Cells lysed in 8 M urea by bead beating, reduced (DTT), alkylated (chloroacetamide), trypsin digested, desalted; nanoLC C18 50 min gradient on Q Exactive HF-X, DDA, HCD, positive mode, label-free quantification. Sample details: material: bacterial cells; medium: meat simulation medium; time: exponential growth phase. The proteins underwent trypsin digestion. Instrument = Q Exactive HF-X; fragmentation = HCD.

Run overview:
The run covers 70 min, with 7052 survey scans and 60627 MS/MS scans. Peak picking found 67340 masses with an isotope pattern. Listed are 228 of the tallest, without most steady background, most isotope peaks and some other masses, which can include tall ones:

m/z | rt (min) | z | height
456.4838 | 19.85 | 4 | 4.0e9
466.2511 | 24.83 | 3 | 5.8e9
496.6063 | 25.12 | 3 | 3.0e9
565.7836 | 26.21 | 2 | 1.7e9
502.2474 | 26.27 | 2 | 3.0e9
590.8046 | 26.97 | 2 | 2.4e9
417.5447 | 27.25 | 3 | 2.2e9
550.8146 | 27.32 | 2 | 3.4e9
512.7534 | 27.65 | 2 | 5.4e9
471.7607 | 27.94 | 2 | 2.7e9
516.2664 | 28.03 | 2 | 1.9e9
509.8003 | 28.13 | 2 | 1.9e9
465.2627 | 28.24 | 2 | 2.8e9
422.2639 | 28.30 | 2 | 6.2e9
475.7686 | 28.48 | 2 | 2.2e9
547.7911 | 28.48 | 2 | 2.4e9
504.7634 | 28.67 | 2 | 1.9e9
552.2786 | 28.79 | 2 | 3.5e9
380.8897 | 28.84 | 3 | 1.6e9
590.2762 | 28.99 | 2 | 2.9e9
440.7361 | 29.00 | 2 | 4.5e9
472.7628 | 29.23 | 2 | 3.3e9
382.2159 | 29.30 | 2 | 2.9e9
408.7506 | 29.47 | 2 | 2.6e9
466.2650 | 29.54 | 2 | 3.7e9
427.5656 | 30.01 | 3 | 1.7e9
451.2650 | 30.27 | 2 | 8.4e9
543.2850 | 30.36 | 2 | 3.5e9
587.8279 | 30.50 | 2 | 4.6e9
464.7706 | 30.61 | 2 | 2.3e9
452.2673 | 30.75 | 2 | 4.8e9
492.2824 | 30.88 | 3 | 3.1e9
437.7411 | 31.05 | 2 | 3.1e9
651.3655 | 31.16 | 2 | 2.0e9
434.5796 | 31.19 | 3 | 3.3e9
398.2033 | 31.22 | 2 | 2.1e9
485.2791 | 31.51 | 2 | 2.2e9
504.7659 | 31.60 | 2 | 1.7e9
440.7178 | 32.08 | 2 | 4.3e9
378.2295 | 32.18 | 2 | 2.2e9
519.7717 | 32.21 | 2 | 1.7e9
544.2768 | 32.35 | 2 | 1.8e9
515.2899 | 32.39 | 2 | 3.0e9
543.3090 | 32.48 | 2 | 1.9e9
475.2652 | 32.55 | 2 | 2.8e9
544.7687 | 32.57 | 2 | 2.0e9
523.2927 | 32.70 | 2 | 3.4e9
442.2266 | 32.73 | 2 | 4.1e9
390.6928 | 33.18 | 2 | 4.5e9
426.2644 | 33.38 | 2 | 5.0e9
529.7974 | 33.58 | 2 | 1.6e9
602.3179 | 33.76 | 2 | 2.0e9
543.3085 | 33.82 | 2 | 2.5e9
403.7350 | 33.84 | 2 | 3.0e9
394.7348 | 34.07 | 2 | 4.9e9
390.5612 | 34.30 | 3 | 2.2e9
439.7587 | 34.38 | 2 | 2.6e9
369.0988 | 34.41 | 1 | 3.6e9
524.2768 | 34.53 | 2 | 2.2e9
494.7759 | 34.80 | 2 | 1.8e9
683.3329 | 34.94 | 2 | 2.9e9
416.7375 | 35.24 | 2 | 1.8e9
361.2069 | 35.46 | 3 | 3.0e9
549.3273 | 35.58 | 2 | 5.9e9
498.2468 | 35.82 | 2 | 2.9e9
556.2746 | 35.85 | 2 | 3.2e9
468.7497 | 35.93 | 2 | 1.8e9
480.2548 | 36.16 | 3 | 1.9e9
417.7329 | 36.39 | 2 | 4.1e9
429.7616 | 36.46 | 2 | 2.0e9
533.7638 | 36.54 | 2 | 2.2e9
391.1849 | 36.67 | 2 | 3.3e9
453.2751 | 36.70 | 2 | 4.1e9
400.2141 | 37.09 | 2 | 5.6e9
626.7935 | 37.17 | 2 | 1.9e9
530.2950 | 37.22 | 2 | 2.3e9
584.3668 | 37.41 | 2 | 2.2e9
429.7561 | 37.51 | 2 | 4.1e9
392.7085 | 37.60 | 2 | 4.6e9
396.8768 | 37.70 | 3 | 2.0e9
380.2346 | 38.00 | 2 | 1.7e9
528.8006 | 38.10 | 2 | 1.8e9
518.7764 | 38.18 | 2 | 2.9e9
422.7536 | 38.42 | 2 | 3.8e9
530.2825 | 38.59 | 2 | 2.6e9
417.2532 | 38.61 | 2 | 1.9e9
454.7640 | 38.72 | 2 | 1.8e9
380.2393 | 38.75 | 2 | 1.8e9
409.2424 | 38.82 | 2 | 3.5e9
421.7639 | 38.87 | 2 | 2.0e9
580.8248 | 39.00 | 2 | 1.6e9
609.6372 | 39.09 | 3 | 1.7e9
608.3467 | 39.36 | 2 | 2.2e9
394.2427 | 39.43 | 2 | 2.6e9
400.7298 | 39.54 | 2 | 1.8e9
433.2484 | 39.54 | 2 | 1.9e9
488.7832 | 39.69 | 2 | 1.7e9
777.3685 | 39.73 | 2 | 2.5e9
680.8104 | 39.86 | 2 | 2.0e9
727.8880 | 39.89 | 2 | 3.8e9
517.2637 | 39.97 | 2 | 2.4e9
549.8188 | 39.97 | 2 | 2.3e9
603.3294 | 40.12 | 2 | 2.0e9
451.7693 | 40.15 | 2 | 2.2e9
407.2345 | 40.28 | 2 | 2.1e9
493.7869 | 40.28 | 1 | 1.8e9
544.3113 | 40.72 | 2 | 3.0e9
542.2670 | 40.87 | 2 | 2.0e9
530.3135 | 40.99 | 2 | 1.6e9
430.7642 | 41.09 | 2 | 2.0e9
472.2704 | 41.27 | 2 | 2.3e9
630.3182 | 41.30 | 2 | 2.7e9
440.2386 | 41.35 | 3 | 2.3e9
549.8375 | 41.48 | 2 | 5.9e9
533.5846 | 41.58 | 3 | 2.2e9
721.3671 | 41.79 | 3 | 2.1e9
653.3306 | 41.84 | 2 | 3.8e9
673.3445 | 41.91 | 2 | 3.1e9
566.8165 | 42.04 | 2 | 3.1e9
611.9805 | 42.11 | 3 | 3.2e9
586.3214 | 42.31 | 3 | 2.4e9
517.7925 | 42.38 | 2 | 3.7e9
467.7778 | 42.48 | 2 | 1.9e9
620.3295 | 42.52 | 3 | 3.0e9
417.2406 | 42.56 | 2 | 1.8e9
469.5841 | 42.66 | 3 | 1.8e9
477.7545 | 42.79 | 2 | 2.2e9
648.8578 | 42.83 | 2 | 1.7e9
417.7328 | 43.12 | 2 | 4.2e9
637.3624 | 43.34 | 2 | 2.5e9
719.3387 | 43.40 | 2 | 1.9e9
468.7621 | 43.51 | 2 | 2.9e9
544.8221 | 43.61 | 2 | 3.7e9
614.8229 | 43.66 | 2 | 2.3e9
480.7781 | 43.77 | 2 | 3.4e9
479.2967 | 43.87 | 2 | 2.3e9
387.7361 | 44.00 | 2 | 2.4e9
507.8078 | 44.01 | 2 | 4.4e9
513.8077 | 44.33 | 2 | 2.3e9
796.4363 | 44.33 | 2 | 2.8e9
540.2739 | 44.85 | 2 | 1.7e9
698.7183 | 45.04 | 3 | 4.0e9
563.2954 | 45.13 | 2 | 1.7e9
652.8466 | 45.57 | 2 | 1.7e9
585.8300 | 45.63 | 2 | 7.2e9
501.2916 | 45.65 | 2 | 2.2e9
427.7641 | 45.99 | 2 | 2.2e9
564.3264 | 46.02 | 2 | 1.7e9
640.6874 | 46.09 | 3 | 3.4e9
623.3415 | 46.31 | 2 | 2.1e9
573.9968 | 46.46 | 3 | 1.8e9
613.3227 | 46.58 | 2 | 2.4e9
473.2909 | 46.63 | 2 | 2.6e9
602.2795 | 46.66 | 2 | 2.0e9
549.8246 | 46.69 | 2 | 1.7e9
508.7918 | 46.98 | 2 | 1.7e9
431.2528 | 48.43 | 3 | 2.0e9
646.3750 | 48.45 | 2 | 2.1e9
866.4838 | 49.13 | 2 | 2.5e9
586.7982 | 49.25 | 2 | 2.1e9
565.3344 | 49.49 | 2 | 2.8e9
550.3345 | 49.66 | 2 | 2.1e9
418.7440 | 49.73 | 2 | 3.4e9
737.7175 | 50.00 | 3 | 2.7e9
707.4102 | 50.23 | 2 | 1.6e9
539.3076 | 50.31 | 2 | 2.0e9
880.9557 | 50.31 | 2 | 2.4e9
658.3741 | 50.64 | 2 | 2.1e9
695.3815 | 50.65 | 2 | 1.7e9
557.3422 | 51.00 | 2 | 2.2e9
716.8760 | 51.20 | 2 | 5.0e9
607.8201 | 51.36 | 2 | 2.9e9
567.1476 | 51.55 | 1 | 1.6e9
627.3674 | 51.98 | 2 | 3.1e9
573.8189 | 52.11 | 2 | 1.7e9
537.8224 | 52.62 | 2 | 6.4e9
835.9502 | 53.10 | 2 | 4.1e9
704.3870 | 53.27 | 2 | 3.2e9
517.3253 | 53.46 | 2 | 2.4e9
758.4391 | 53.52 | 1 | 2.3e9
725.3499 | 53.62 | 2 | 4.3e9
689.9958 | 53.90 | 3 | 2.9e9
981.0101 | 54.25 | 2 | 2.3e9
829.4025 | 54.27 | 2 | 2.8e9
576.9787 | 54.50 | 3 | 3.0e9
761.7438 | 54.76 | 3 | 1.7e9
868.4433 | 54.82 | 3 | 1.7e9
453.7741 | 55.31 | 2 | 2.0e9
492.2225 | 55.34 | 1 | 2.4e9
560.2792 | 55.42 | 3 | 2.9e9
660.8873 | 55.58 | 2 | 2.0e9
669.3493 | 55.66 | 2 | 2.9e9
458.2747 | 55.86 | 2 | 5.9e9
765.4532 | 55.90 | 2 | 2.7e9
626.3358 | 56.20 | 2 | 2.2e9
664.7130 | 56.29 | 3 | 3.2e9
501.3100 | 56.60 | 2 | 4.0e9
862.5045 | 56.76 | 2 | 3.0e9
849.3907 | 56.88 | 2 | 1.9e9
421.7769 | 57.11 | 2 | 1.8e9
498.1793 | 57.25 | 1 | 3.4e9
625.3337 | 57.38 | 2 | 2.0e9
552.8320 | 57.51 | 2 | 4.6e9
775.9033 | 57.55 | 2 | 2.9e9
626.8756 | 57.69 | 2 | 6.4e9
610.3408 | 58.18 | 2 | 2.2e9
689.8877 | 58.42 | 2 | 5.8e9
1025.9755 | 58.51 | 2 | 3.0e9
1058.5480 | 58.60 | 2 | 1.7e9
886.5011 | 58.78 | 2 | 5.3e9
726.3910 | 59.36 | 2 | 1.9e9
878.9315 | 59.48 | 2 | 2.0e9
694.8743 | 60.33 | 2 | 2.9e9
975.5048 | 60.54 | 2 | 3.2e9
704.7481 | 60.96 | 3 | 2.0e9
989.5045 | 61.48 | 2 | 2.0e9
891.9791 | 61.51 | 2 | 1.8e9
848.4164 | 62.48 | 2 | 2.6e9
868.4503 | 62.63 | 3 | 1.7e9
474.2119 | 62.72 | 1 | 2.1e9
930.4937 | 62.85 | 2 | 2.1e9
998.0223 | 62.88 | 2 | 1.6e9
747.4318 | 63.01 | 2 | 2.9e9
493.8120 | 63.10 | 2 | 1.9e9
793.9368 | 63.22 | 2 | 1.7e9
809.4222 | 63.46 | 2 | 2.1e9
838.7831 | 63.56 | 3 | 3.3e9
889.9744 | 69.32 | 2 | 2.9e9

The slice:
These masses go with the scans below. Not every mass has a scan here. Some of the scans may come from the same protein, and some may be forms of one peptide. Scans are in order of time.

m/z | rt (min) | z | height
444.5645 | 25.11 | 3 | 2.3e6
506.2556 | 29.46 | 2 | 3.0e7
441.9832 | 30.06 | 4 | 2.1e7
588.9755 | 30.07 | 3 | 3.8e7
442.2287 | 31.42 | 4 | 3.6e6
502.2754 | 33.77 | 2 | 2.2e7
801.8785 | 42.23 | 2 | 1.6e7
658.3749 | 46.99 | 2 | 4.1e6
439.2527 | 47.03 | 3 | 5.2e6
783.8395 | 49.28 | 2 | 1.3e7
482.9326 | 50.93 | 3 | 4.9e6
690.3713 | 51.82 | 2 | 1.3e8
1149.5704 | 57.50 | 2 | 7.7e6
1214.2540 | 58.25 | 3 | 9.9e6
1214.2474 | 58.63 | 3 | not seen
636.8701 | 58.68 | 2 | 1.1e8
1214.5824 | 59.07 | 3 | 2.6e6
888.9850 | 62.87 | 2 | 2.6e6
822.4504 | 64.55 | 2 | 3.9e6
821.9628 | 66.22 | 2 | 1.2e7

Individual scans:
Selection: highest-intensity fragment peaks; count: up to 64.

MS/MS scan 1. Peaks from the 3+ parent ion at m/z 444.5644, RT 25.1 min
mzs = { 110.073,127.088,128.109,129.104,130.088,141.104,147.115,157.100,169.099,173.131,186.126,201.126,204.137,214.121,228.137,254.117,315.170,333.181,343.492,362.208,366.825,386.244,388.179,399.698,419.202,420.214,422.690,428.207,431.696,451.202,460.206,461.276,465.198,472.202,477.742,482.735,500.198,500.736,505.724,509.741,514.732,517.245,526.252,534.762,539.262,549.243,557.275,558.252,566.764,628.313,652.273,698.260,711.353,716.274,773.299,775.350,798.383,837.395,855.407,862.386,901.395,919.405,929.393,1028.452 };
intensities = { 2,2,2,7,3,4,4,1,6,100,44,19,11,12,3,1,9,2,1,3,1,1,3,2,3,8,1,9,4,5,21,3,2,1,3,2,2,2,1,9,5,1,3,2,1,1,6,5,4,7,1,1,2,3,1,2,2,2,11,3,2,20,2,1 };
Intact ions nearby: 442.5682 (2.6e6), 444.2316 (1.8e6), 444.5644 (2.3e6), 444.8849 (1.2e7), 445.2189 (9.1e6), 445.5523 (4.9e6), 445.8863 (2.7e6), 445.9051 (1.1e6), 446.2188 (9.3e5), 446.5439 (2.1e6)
What it could be:
1. TSDHLNTTVSQK with an M+1 precursor 0.35
Ion assignments: imm. H (110.07) | y1-18 (129.10) | y1-17 (130.09) | y1 (147.12) | y3 (362.21) | y4 (461.28)

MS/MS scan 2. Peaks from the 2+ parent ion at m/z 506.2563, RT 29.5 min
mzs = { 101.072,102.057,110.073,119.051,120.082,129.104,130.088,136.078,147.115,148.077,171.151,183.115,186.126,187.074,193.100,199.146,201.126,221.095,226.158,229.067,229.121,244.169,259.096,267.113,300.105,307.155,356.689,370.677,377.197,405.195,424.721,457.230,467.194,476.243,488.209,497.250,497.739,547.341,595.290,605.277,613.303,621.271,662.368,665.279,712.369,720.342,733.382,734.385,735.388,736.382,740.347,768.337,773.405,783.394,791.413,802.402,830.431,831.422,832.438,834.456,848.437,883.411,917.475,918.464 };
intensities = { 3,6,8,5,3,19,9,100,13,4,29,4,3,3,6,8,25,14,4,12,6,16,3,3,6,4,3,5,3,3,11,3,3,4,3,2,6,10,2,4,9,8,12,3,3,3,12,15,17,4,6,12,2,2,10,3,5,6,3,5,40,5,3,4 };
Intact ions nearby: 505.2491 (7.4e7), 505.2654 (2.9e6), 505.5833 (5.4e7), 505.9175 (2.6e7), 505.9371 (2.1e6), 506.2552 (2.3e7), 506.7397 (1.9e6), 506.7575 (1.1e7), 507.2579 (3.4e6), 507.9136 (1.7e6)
What it could be:
1. YGEDRFPK 0.99
Ion assignments: imm. E (102.06) | imm. F (120.08) | y1-18 (129.10) | y1-17 (130.09) | imm. Y (136.08) | y1 (147.12) | internal GE (187.07) | a2 (193.10) | b2 (221.10) | y2-18 (226.16) | y2 (244.17) | y7(2+) (424.72) | prec-18(2+) (497.25) | prec-17(2+) (497.74) | y4 (547.34) | b5 (621.27) | y5 (662.37) | a6 (740.35) | b6 (768.34) | y6-18 (773.41) | y6 (791.41) | y7-18 (830.43) | y7 (848.44)

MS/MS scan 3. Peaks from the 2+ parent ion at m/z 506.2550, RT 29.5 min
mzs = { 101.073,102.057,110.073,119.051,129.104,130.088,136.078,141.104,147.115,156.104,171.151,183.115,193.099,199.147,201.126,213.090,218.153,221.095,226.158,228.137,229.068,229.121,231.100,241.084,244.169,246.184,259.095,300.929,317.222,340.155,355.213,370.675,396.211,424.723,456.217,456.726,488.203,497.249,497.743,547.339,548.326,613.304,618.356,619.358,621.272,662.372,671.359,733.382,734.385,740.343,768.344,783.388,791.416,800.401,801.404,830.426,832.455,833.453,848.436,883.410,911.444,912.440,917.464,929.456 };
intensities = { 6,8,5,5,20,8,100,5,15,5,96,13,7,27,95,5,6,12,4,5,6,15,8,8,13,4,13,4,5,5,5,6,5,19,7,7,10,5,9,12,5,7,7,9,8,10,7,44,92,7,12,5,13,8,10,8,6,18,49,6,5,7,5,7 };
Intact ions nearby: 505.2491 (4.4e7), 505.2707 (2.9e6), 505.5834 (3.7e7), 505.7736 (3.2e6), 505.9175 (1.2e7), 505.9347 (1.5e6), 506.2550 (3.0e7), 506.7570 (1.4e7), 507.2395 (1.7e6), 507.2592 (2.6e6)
The same precursor as scan 2 and at about the same time. Shared peaks include that scan's b6, y1, y2, y4, y5, y6, y7 and y7(2+).
What it could be:
1. YGEDRFPK 0.99
Ion assignments: imm. E (102.06) | y1-18 (129.10) | y1-17 (130.09) | imm. Y (136.08) | y1 (147.12) | a2 (193.10) | b2 (221.10) | y2-18 (226.16) | y2 (244.17) | y6(2+) (396.21) | y7(2+) (424.72) | prec-18(2+) (497.25) | prec-17(2+) (497.74) | y4 (547.34) | b5 (621.27) | y5 (662.37) | a6 (740.34) | b6 (768.34) | y6 (791.42) | y7-18 (830.43) | y7 (848.44)

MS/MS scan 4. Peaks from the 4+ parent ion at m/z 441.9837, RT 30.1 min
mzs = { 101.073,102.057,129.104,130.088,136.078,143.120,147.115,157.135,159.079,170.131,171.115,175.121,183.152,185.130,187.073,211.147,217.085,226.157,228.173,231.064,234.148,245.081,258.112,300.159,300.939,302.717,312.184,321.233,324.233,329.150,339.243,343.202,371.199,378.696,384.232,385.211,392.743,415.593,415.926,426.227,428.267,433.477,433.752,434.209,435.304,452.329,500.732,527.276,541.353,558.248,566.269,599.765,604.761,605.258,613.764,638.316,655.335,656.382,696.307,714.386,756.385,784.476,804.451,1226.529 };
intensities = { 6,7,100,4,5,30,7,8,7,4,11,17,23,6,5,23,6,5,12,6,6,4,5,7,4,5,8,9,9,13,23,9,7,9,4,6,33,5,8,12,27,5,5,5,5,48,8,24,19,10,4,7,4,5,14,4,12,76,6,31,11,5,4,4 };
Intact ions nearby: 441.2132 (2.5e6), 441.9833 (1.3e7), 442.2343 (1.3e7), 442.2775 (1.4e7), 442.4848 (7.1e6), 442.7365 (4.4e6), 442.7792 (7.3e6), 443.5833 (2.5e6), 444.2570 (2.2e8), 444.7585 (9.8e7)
What it could be:
1. KPILPTDDETQTNHR 0.99
Ion assignments: imm. Q (101.07) | imm. E (102.06) | y1 (175.12) | b2 (226.16) | y2 (312.18) | b3-18 (321.23) | internal PIL (324.23) | b3 (339.24) | y6(2+) (378.70) | y3 (426.23) | y7-18(2+) (434.21) | b4-17 (435.30) | b4 (452.33) | y8(2+) (500.73) | y4 (527.28) | y9(2+) (558.25) | y10-18(2+) (599.77) | y5 (655.34) | y6 (756.39)

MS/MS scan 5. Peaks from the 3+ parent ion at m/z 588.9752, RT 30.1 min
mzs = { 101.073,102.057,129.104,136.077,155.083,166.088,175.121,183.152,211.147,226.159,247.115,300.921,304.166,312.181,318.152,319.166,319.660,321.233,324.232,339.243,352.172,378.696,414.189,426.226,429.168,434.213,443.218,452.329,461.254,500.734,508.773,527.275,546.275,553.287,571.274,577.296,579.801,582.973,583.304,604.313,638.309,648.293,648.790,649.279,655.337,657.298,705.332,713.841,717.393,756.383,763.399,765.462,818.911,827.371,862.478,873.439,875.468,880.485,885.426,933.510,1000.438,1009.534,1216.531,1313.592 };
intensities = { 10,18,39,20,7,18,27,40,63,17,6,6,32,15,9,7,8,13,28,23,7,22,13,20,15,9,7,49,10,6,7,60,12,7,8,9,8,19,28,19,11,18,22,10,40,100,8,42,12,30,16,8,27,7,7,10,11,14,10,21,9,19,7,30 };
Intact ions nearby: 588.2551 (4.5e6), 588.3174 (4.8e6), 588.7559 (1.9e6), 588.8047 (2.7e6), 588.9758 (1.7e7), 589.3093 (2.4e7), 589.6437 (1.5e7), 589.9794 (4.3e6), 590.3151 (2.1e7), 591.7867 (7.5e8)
The same neutral mass as scan 4, at another charge and at about the same time. Shared peaks include scan 4's y1, y2, y3, y4, y5, y6, y6(2+) and y8(2+).
What it could be:
1. KPILPTDDETQTNHR 0.99
Ion assignments: imm. Q (101.07) | imm. E (102.06) | y1 (175.12) | internal PI-28 (183.15) | internal PI (211.15) | b2 (226.16) | y2 (312.18) | y5-18(2+) (319.17) | y5-17(2+) (319.66) | b3-18 (321.23) | internal PIL (324.23) | b3 (339.24) | y6(2+) (378.70) | y3 (426.23) | internal PTDD (429.17) | y7-18(2+) (434.21) | y7(2+) (443.22) | b4 (452.33) | y8(2+) (500.73) | y4 (527.28) | y14(3+) (546.28) | prec-18(3+) (582.97) | prec-17(3+) (583.30) | y5-17 (638.31) | y11-18(2+) (648.29) | y11-17(2+) (648.79) | y5 (655.34) | y11(2+) (657.30) | y12-17(2+) (705.33) | y12(2+) (713.84) | y6 (756.38) | b7 (765.46) | y14(2+) (818.91) | b8-18 (862.48) | b8 (880.49) | y7 (885.43) | b9 (1009.53) | y10 (1216.53) | y11 (1313.59)

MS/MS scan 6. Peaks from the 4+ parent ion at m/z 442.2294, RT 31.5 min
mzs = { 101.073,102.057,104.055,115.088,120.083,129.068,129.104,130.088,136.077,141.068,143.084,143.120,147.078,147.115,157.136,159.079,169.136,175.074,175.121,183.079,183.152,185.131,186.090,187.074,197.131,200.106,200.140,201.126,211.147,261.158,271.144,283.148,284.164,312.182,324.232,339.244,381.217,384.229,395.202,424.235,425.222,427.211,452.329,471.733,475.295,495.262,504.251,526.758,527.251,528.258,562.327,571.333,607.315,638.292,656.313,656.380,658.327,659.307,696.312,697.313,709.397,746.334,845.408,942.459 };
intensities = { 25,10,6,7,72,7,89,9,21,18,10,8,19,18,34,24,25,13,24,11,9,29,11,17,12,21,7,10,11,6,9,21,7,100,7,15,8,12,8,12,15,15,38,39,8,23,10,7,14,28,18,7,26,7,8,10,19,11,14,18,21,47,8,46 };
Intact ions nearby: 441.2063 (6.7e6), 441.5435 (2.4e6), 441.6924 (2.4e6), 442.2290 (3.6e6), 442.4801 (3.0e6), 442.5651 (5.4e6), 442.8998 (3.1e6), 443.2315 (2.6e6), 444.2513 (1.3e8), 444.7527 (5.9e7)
Against scan 4, this peptide measures about 0.98 Da heavier. Recurring here: scan 4's b3, b4, y1 and y2. Shifted by that mass: scan 4's y3 to 427.21, y4 to 528.26, y5 to 656.31.
What it could be:
1. KPILPTDDETQTN(+0.98)HR 0.99
Ion assignments: imm. Q (101.07) | imm. E (102.06) | y1 (175.12) | y2 (312.18) | b3 (339.24) | y3 (427.21) | b4 (452.33) | y4 (528.26) | y5 (656.31)

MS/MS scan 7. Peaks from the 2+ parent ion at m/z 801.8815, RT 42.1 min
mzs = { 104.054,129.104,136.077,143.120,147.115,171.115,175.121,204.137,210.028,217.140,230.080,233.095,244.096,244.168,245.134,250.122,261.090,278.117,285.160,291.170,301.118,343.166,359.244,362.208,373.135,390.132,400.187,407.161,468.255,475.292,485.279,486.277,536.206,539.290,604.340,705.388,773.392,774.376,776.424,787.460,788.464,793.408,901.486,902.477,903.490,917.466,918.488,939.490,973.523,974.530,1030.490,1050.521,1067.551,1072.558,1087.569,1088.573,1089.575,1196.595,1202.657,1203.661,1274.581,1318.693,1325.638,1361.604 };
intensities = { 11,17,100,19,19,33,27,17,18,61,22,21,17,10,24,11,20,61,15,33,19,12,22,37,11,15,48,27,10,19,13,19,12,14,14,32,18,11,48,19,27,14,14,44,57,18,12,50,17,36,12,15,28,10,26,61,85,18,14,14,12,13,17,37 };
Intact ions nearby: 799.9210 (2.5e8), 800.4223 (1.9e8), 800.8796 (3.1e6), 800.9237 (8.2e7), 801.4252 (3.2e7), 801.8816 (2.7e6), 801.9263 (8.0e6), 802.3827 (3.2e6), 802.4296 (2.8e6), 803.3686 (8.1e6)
What it could be:
1. YNEEQYATEIASGK 0.99
Ion assignments: y1-18 (129.10) | imm. Y (136.08) | y1 (147.12) | y2 (204.14) | a2 (250.12) | b2-17 (261.09) | b2 (278.12) | y3 (291.17) | y4 (362.21) | b3-17 (390.13) | b3 (407.16) | y5 (475.29) | b4 (536.21) | y6 (604.34) | y7 (705.39) | y8 (776.42) | y9 (939.49) | y10-17 (1050.52) | y10 (1067.55) | y11 (1196.60) | y12 (1325.64)

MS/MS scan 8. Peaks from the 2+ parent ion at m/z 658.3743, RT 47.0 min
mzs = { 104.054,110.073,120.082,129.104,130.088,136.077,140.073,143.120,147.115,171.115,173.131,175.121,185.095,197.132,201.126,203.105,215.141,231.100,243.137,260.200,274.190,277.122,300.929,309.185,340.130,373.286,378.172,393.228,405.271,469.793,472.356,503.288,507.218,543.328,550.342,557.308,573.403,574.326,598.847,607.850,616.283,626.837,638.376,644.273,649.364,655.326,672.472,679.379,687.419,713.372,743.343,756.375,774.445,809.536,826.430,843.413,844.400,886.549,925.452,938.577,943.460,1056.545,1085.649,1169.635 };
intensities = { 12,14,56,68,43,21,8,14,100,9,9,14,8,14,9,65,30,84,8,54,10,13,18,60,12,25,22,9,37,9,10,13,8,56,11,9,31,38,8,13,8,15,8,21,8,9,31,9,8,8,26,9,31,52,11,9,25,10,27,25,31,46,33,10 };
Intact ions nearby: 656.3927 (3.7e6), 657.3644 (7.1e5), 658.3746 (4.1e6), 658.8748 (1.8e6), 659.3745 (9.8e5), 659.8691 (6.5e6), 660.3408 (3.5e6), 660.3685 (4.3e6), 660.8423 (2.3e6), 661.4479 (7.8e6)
What it could be:
1. TEFEHVTVLLK 0.99
Ion assignments: imm. H (110.07) | imm. F (120.08) | y1-18 (129.10) | y1-17 (130.09) | y1 (147.12) | internal VT-28 (173.13) | internal VT (201.13) | a2 (203.11) | b2 (231.10) | y2 (260.20) | internal EF (277.12) | y3 (373.29) | b3 (378.17) | y7(2+) (405.27) | y8(2+) (469.79) | y4 (472.36) | b4 (507.22) | y9(2+) (543.33) | y5 (573.40) | y10-18(2+) (598.85) | y10(2+) (607.85) | a5 (616.28) | b5 (644.27) | prec-18(2+) (649.36) | y6 (672.47) | b6 (743.34) | y7 (809.54) | b7 (844.40) | b8-18 (925.45) | y8 (938.58) | b8 (943.46) | b9 (1056.55) | y9 (1085.65) | b10 (1169.64)

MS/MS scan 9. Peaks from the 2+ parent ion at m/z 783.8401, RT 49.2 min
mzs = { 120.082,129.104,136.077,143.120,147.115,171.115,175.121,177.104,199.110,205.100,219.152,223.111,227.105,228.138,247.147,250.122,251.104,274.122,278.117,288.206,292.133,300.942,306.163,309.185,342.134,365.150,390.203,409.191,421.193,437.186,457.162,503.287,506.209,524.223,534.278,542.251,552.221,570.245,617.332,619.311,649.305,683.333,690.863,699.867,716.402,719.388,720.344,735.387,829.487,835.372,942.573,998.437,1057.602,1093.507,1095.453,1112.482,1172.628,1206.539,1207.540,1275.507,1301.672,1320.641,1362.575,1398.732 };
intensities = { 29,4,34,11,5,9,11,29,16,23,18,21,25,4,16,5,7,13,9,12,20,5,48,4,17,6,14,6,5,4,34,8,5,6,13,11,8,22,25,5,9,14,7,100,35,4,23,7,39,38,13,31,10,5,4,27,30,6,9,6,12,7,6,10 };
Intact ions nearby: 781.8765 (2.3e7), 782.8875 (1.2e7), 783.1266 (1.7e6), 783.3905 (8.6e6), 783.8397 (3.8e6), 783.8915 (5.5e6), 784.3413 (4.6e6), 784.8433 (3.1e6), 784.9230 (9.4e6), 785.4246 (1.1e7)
What it could be:
1. GFSYNYDADLDMR 0.99
Ion assignments: imm. F (120.08) | imm. Y (136.08) | y1 (175.12) | a2 (177.10) | b2 (205.10) | b3-18 (274.12) | b3 (292.13) | y2 (306.16) | internal SYN (365.15) | y3 (421.19) | b4-18 (437.19) | y4 (534.28) | b5-17 (552.22) | y5 (649.31) | y6 (720.34) | y7 (835.37) | y8 (998.44) | y9-17 (1095.45) | y9 (1112.48) | y11 (1362.58)

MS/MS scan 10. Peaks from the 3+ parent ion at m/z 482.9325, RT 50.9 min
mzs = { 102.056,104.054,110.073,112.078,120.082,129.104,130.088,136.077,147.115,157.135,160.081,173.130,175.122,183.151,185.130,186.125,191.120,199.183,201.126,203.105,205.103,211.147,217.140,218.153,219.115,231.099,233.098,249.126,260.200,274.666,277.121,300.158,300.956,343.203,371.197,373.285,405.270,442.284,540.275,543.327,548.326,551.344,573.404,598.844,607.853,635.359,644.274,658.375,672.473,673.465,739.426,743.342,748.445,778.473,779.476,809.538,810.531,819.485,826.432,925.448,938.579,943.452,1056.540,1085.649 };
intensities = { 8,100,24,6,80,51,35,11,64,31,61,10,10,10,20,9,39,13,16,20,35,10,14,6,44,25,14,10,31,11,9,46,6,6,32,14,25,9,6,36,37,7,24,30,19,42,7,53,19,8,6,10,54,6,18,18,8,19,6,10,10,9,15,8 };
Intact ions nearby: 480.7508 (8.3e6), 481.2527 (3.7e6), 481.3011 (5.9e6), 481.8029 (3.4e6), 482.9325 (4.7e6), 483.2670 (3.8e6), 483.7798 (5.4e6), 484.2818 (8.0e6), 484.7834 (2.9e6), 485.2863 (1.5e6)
Against scan 8, this peptide measures about 131.04 Da heavier. Recurring here: that scan's y5, y6, y7, y7(2+), y8, y9, y9(2+) and y10(2+).
What it could be:
1. MTEFEHVTVLLK 0.99
Ion assignments: imm. E (102.06) | imm. M (104.05) | imm. H (110.07) | imm. F (120.08) | y1-18 (129.10) | y1-17 (130.09) | y1 (147.12) | internal VT-28 (173.13) | internal VT (201.13) | internal TE-28 (203.11) | a2 (205.10) | internal TE (231.10) | b2 (233.10) | internal EF-28 (249.13) | y2 (260.20) | internal EF (277.12) | y3 (373.29) | y7(2+) (405.27) | y9(2+) (543.33) | y5 (573.40) | y10-18(2+) (598.84) | y10(2+) (607.85) | y11(2+) (658.38) | y6 (672.47) | y7 (809.54) | y8 (938.58) | y9 (1085.65)
Probable second peptide in the scan: FALSPLYR [z=2] - y1 (175.12) | b2 (219.12) | y4 (548.33) | y5 (635.36) | y6 (748.45) | y7 (819.49)

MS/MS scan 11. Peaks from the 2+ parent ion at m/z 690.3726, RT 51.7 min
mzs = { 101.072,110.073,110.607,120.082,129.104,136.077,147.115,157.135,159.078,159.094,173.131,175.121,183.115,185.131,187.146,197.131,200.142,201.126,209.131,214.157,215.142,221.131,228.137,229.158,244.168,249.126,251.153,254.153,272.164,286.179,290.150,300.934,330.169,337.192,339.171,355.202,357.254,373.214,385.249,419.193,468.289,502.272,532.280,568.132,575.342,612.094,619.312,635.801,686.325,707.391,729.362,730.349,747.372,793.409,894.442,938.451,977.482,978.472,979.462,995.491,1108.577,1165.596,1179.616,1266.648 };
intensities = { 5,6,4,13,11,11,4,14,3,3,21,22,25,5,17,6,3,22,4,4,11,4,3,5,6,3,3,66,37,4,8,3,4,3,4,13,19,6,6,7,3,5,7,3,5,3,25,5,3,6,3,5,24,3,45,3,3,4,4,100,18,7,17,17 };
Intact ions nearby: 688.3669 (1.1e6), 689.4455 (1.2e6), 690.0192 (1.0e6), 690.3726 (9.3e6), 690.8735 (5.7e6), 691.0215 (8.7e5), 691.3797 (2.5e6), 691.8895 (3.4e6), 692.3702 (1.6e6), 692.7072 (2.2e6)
What it could be:
1. ISAITFQSLEDR 0.99
Ion assignments: imm. Q (101.07) | imm. F (120.08) | internal AI-28 (157.14) | internal SA (159.08) | a2 (173.13) | y1 (175.12) | b2-18 (183.12) | internal AI (185.13) | internal IT-28 (187.15) | internal IT-18 (197.13) | b2 (201.13) | internal IT (215.14) | internal TF-28 (221.13) | a3 (244.17) | internal TF (249.13) | b3-18 (254.15) | b3 (272.16) | internal AIT (286.18) | y2 (290.15) | internal SLE (330.17) | a4 (357.25) | internal SAIT (373.21) | b4 (385.25) | y3 (419.19) | b5-18 (468.29) | y4 (532.28) | y5 (619.31) | y6-18 (729.36) | y6-17 (730.35) | y6 (747.37) | y7 (894.44) | y8-18 (977.48) | y8-17 (978.47) | y8 (995.49) | y9 (1108.58) | y10 (1179.62) | y11 (1266.65)

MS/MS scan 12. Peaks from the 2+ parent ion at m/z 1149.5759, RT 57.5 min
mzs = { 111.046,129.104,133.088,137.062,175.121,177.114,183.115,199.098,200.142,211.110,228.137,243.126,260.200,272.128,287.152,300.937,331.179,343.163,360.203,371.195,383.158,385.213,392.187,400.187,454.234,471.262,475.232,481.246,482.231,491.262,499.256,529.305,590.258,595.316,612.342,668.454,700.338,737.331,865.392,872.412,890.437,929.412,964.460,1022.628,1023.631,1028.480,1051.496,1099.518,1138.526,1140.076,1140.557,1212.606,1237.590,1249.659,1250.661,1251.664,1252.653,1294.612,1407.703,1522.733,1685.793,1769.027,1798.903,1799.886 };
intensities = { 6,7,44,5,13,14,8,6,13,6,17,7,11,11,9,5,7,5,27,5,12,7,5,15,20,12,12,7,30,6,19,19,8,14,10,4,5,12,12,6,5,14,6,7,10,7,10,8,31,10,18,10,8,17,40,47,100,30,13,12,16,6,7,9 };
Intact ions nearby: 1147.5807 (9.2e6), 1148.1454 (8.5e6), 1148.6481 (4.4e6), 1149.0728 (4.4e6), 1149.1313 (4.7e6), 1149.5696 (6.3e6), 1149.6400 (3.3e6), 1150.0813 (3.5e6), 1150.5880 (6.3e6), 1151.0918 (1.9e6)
What it could be:
1. QVDGVIYDLGVSSVQFDDGQR with an M+1 precursor 0.50
2. QVDGVLYDLGVSSVQFDDGQR with an M+1 precursor 0.50
Ion assignments for the leading candidate: y1 (175.12) | a2 (200.14) | b2-17 (211.11) | b2 (228.14) | internal VDG (272.13) | b3 (343.16) | y3 (360.20) | internal VDGV (371.20) | b4-17 (383.16) | internal DGVI (385.21) | internal IYD (392.19) | b4 (400.19) | a5 (471.26) | y4 (475.23) | b5-18 (481.25) | b5-17 (482.23) | b5 (499.26) | y5 (590.26) | b6-17 (595.32) | b6 (612.34) | y6 (737.33) | y7 (865.39) | b8 (890.44) | y8 (964.46) | y9 (1051.50) | y10 (1138.53) | prec-17(2+) (1140.56) | y11 (1237.59) | y12 (1294.61) | y13 (1407.70) | y14 (1522.73) | y15 (1685.79)

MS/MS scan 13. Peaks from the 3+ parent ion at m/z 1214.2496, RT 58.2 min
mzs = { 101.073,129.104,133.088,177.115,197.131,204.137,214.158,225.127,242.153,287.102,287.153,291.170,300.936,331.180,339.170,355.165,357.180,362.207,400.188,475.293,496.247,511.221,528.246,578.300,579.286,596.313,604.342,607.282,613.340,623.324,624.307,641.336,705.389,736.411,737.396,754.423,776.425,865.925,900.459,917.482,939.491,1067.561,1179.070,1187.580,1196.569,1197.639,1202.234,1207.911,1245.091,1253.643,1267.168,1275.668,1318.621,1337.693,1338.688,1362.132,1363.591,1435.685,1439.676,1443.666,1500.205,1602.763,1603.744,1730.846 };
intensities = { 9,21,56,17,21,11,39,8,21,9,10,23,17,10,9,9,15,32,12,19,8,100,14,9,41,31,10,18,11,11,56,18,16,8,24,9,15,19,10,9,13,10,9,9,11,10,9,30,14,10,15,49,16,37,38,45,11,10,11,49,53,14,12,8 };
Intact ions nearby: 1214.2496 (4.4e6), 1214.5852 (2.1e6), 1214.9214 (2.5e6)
What it could be:
1. QLDNGILYSFDQDDTAIKYNEEQYATEIASGK with an M+1 precursor 0.99
Ion assignments: a1 (101.07) | y1-18 (129.10) | y2 (204.14) | a2 (214.16) | b2-17 (225.13) | b2 (242.15) | internal DNG (287.10) | y3 (291.17) | b3-18 (339.17) | b3 (357.18) | y4 (362.21) | internal LDNG (400.19) | y5 (475.29) | b5-17 (511.22) | b5 (528.25) | y6 (604.34) | a6 (613.34) | b6-18 (623.32) | b6-17 (624.31) | b6 (641.34) | y7 (705.39) | b7-18 (736.41) | b7-17 (737.40) | b7 (754.42) | y8 (776.43) | y15(2+) (865.93) | b8-17 (900.46) | b8 (917.48) | y9 (939.49) | y10 (1067.56) | y21-17(2+) (1179.07) | y21(2+) (1187.58) | prec-18(3+) (1207.91) | y22(2+) (1245.09) | y23(2+) (1318.62) | y24(2+) (1362.13) | y13 (1439.68) | y25(2+) (1443.67) | y26(2+) (1500.21) | y14 (1602.76) | y15 (1730.85)

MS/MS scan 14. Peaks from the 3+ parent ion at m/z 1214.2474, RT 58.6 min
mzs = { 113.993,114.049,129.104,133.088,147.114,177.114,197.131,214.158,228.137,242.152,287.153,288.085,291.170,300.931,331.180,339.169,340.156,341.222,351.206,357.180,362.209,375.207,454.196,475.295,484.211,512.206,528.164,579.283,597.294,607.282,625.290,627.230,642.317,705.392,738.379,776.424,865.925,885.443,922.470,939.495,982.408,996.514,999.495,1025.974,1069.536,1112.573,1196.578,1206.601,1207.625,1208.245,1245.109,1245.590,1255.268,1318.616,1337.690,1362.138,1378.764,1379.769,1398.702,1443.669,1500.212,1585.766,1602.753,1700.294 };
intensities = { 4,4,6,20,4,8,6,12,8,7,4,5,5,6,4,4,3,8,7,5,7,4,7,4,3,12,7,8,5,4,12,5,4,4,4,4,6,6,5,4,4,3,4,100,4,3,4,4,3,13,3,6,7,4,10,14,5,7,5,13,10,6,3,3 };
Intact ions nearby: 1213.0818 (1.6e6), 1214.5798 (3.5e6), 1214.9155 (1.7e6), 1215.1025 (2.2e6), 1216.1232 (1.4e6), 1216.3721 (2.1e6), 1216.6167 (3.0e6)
Relative to scan 7, the neutral mass is about 2037.97 Da heavier. The peaks in common include scan 7's y1, y3, y4, y5, y7, y8 and y9.
What it could be:
1. QLDN(+0.98)GILYSFDQDDTAIKYNEEQYATEIASGK 0.85
Ion assignments: y1-18 (129.10) | y1 (147.11) | a2 (214.16) | b2 (242.15) | internal DN(+0.98)G (288.09) | y3 (291.17) | b3-18 (339.17) | b3-17 (340.16) | b3 (357.18) | y4 (362.21) | b4-18 (454.20) | y5 (475.30) | b5-17 (512.21) | b6-17 (625.29) | b6 (642.32) | y7 (705.39) | b7-17 (738.38) | y8 (776.42) | y15(2+) (865.93) | y16(2+) (922.47) | y9 (939.50) | y18-18(2+) (999.50) | prec-18(3+) (1208.25) | y23(2+) (1318.62) | y24(2+) (1362.14) | y25(2+) (1443.67) | y26(2+) (1500.21) | y14 (1602.75) | y30(2+) (1700.29)

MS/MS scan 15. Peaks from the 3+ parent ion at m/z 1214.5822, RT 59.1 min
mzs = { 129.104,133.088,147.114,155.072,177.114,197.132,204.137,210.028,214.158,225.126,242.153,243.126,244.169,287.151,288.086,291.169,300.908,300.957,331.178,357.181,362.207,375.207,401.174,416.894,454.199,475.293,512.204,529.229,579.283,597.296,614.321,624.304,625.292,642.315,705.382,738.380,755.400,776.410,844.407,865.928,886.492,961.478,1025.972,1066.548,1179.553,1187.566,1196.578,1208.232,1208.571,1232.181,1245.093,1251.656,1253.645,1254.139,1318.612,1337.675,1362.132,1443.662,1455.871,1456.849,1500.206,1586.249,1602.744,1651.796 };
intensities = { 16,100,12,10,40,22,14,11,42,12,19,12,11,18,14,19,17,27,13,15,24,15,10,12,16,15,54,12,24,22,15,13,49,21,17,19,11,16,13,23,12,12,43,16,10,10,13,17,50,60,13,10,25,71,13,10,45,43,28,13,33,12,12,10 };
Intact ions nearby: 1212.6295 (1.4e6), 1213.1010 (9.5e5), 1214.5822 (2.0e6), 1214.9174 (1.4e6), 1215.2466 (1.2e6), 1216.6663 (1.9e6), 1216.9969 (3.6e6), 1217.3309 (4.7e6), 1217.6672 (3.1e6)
What it could be:
1. QLDN(+0.98)GILYSFDQDDTAIKYNEEQYATEIASGK with an M+1 precursor 0.90
Ion assignments: y1-18 (129.10) | y1 (147.11) | y2 (204.14) | a2 (214.16) | b2-17 (225.13) | b2 (242.15) | internal DN(+0.98)G (288.09) | y3 (291.17) | b3 (357.18) | y4 (362.21) | b4-18 (454.20) | y5 (475.29) | b5-17 (512.20) | b5 (529.23) | a6 (614.32) | b6-18 (624.30) | b6-17 (625.29) | b6 (642.32) | y7 (705.38) | b7-17 (738.38) | b7 (755.40) | y15(2+) (865.93) | y11-17 (1179.55) | y21(2+) (1187.57) | y11 (1196.58) | prec-18(3+) (1208.23) | prec-17(3+) (1208.57) | y22(2+) (1245.09) | y23(2+) (1318.61) | y24(2+) (1362.13) | y25(2+) (1443.66) | y26(2+) (1500.21) | y14 (1602.74)

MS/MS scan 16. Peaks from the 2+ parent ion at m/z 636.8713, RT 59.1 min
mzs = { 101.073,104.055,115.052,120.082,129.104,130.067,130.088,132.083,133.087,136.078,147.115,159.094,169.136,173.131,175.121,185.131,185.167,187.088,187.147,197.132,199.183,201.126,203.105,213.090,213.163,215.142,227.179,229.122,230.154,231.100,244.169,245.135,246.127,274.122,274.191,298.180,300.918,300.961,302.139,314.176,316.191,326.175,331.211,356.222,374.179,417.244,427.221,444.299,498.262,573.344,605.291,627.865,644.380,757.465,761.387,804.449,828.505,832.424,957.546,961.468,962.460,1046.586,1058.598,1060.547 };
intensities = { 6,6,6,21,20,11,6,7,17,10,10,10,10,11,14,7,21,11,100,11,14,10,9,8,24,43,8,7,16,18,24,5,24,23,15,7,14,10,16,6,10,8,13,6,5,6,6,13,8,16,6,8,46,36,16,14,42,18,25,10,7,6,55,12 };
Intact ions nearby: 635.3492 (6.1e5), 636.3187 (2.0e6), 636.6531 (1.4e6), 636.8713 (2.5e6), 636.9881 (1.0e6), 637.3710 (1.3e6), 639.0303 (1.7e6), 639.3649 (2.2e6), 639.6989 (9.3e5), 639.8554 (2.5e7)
What it could be:
1. TLTEALAELGVR 0.99
Ion assignments: y1 (175.12) | internal AL (185.13) | a2 (187.15) | b2-18 (197.13) | internal TE-28 (203.11) | internal TE-18 (213.09) | b2 (215.14) | internal TE (231.10) | y2 (274.19) | b3-18 (298.18) | internal TEA (302.14) | internal EAL (314.18) | b3 (316.19) | y3 (331.21) | b4-18 (427.22) | y4 (444.30) | b5-18 (498.26) | y5 (573.34) | prec-18(2+) (627.87) | y6 (644.38) | y7 (757.47) | y8 (828.51) | y9 (957.55) | y10 (1058.60)

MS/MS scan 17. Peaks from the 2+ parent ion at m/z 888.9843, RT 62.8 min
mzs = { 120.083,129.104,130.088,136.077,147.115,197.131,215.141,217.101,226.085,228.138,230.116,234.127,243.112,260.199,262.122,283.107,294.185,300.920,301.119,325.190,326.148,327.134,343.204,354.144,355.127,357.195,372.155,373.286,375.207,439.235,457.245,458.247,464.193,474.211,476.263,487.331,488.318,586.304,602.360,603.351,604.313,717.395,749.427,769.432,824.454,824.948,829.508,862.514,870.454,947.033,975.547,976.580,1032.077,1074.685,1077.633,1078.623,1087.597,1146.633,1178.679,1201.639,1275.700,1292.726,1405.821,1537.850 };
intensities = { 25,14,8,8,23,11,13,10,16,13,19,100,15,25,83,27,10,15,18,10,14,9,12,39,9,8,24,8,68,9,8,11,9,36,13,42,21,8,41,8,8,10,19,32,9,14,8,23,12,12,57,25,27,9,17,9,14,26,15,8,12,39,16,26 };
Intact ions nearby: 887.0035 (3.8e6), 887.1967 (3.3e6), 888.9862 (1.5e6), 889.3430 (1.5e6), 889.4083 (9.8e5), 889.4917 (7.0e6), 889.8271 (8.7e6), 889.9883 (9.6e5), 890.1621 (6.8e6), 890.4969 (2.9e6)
What it could be:
1. ENGAINTTFELVDIIK 0.99
Ion assignments: imm. F (120.08) | y1-18 (129.10) | y1-17 (130.09) | y1 (147.12) | b2-18 (226.09) | internal NGA (243.11) | y2 (260.20) | b3-18 (283.11) | b3 (301.12) | b4-18 (354.14) | b4-17 (355.13) | b4 (372.16) | y3 (373.29) | y4 (488.32) | y15(2+) (824.45) | y15(2+) 13C (824.95) | y7 (829.51) | y8 (976.58) | y9 (1077.63) | y10 (1178.68) | y11-17 (1275.70) | y11 (1292.73) | y12 (1405.82)

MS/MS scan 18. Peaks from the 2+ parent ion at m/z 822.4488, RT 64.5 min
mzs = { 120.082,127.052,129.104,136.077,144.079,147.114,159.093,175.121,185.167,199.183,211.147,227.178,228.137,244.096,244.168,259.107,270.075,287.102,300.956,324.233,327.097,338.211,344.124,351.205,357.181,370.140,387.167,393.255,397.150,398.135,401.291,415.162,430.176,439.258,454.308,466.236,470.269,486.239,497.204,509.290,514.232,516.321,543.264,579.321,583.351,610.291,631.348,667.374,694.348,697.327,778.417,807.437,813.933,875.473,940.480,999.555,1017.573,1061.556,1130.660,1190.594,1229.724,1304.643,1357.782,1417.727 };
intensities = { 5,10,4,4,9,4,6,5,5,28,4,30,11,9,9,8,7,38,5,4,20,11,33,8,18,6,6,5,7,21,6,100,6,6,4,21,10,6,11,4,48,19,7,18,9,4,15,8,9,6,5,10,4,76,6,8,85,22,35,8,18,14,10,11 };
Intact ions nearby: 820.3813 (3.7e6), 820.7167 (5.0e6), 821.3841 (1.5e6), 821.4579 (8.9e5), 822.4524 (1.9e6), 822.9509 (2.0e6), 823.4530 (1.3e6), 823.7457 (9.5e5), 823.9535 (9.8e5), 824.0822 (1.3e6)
What it could be:
1. IIINEWPFN(+0.98)DILR 0.99
Ion assignments: imm. F (120.08) | imm. W (159.09) | y1 (175.12) | a2 (199.18) | b2 (227.18) | internal INE (357.18) | y3 (401.29) | internal NEW (430.18) | b4 (454.31) | internal IINE (470.27) | y4 (516.32) | internal INEW (543.26) | b5 (583.35) | y5 (631.35) | y6 (778.42) | prec-17(2+) (813.93) | y7 (875.47) | y8 (1061.56) | y9 (1190.59) | y10 (1304.64) | y11 (1417.73)

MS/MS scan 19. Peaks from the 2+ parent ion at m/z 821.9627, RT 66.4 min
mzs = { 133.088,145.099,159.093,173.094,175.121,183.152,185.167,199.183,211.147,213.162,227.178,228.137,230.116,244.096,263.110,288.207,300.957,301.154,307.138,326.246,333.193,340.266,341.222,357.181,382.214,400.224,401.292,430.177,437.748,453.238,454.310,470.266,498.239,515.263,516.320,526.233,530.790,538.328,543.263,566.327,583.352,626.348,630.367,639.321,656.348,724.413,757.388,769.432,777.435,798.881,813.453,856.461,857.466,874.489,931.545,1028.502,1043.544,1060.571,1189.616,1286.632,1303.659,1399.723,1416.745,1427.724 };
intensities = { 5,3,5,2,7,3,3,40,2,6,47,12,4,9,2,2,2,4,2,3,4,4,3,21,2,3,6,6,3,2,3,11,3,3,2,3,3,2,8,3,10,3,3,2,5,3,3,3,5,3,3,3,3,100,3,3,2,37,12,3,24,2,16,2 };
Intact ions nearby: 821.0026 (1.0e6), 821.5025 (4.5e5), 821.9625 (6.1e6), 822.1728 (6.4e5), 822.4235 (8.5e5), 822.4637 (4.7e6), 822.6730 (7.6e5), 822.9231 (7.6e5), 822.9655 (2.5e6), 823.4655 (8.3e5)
Compared with scan 18, the neutral mass is about 0.97 Da lighter. Recurring here: that scan's b2, b4, b5, y1, y3 and y4. Moved by the same mass: that scan's y5 to 630.37, y6 to 777.44, y7 to 874.49, y8 to 1060.57, y9 to 1189.62.
What it could be:
1. IIINEWPFNDILR 0.99
Ion assignments: imm. W (159.09) | y1 (175.12) | a2 (199.18) | b2 (227.18) | internal IN (228.14) | internal NE (244.10) | y2 (288.21) | b3 (340.27) | internal IIN (341.22) | internal INE (357.18) | y3 (401.29) | internal NEW (430.18) | y7(2+) (437.75) | b4 (454.31) | internal IINE (470.27) | y4 (516.32) | y8(2+) (530.79) | internal INEW (543.26) | b5-17 (566.33) | b5 (583.35) | y5 (630.37) | b6 (769.43) | y6 (777.44) | prec-17(2+) (813.45) | y7-17 (857.47) | y7 (874.49) | y8-17 (1043.54) | y8 (1060.57) | y9 (1189.62) | y10-17 (1286.63) | y10 (1303.66) | y11-17 (1399.72) | y11 (1416.75)

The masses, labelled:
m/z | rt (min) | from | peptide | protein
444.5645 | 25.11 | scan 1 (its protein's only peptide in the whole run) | TSDHLNTTVSQK with an M+1 precursor (only a guess) | DUF1211 domain-containing protein (A0A9Q3XSX6), if the peptide is right (rests on one peptide)
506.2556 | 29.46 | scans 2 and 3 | YGEDRFPK | rsmH
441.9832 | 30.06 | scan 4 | KPILPTDDETQTNHR | rsmH
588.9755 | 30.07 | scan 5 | KPILPTDDETQTNHR | rsmH
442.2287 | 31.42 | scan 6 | KPILPTDDETQTN(+0.98)HR | rsmH
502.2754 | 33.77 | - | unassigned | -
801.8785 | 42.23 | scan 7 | YNEEQYATEIASGK | rsmH
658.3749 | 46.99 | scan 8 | TEFEHVTVLLK | rsmH
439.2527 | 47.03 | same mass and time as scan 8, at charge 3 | TEFEHVTVLLK | rsmH
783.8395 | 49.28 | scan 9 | GFSYNYDADLDMR | rsmH
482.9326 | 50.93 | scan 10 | MTEFEHVTVLLK | rsmH
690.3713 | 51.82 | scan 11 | ISAITFQSLEDR | rsmH
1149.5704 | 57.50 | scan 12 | QVDGVIYDLGVSSVQFDDGQR with an M+1 precursor (I or L uncertain) | rsmH
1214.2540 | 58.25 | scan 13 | QLDNGILYSFDQDDTAIKYNEEQYATEIASGK with an M+1 precursor | rsmH
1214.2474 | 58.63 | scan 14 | QLDN(+0.98)GILYSFDQDDTAIKYNEEQYATEIASGK | rsmH
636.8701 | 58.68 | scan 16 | TLTEALAELGVR | rsmH
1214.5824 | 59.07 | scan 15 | QLDN(+0.98)GILYSFDQDDTAIKYNEEQYATEIASGK with an M+1 precursor | rsmH
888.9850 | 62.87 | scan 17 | ENGAINTTFELVDIIK | rsmH
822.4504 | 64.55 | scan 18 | IIINEWPFN(+0.98)DILR | rsmH
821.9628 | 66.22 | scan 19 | IIINEWPFNDILR | rsmH

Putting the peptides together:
- Scans 2, 3, 4, 5, 6, 7, 8, 9, 10, 11, 12, 13, 14, 15, 16, 17, 18 and 19: 12 peptides of Ribosomal RNA small subunit methyltransferase H (rsmH, A0AB35FYY2). These scans cover residues 1-12, 43-74, 84-129, 140-152, 157-164, 175-190, 240-251 and 287-301 of its 313 residues.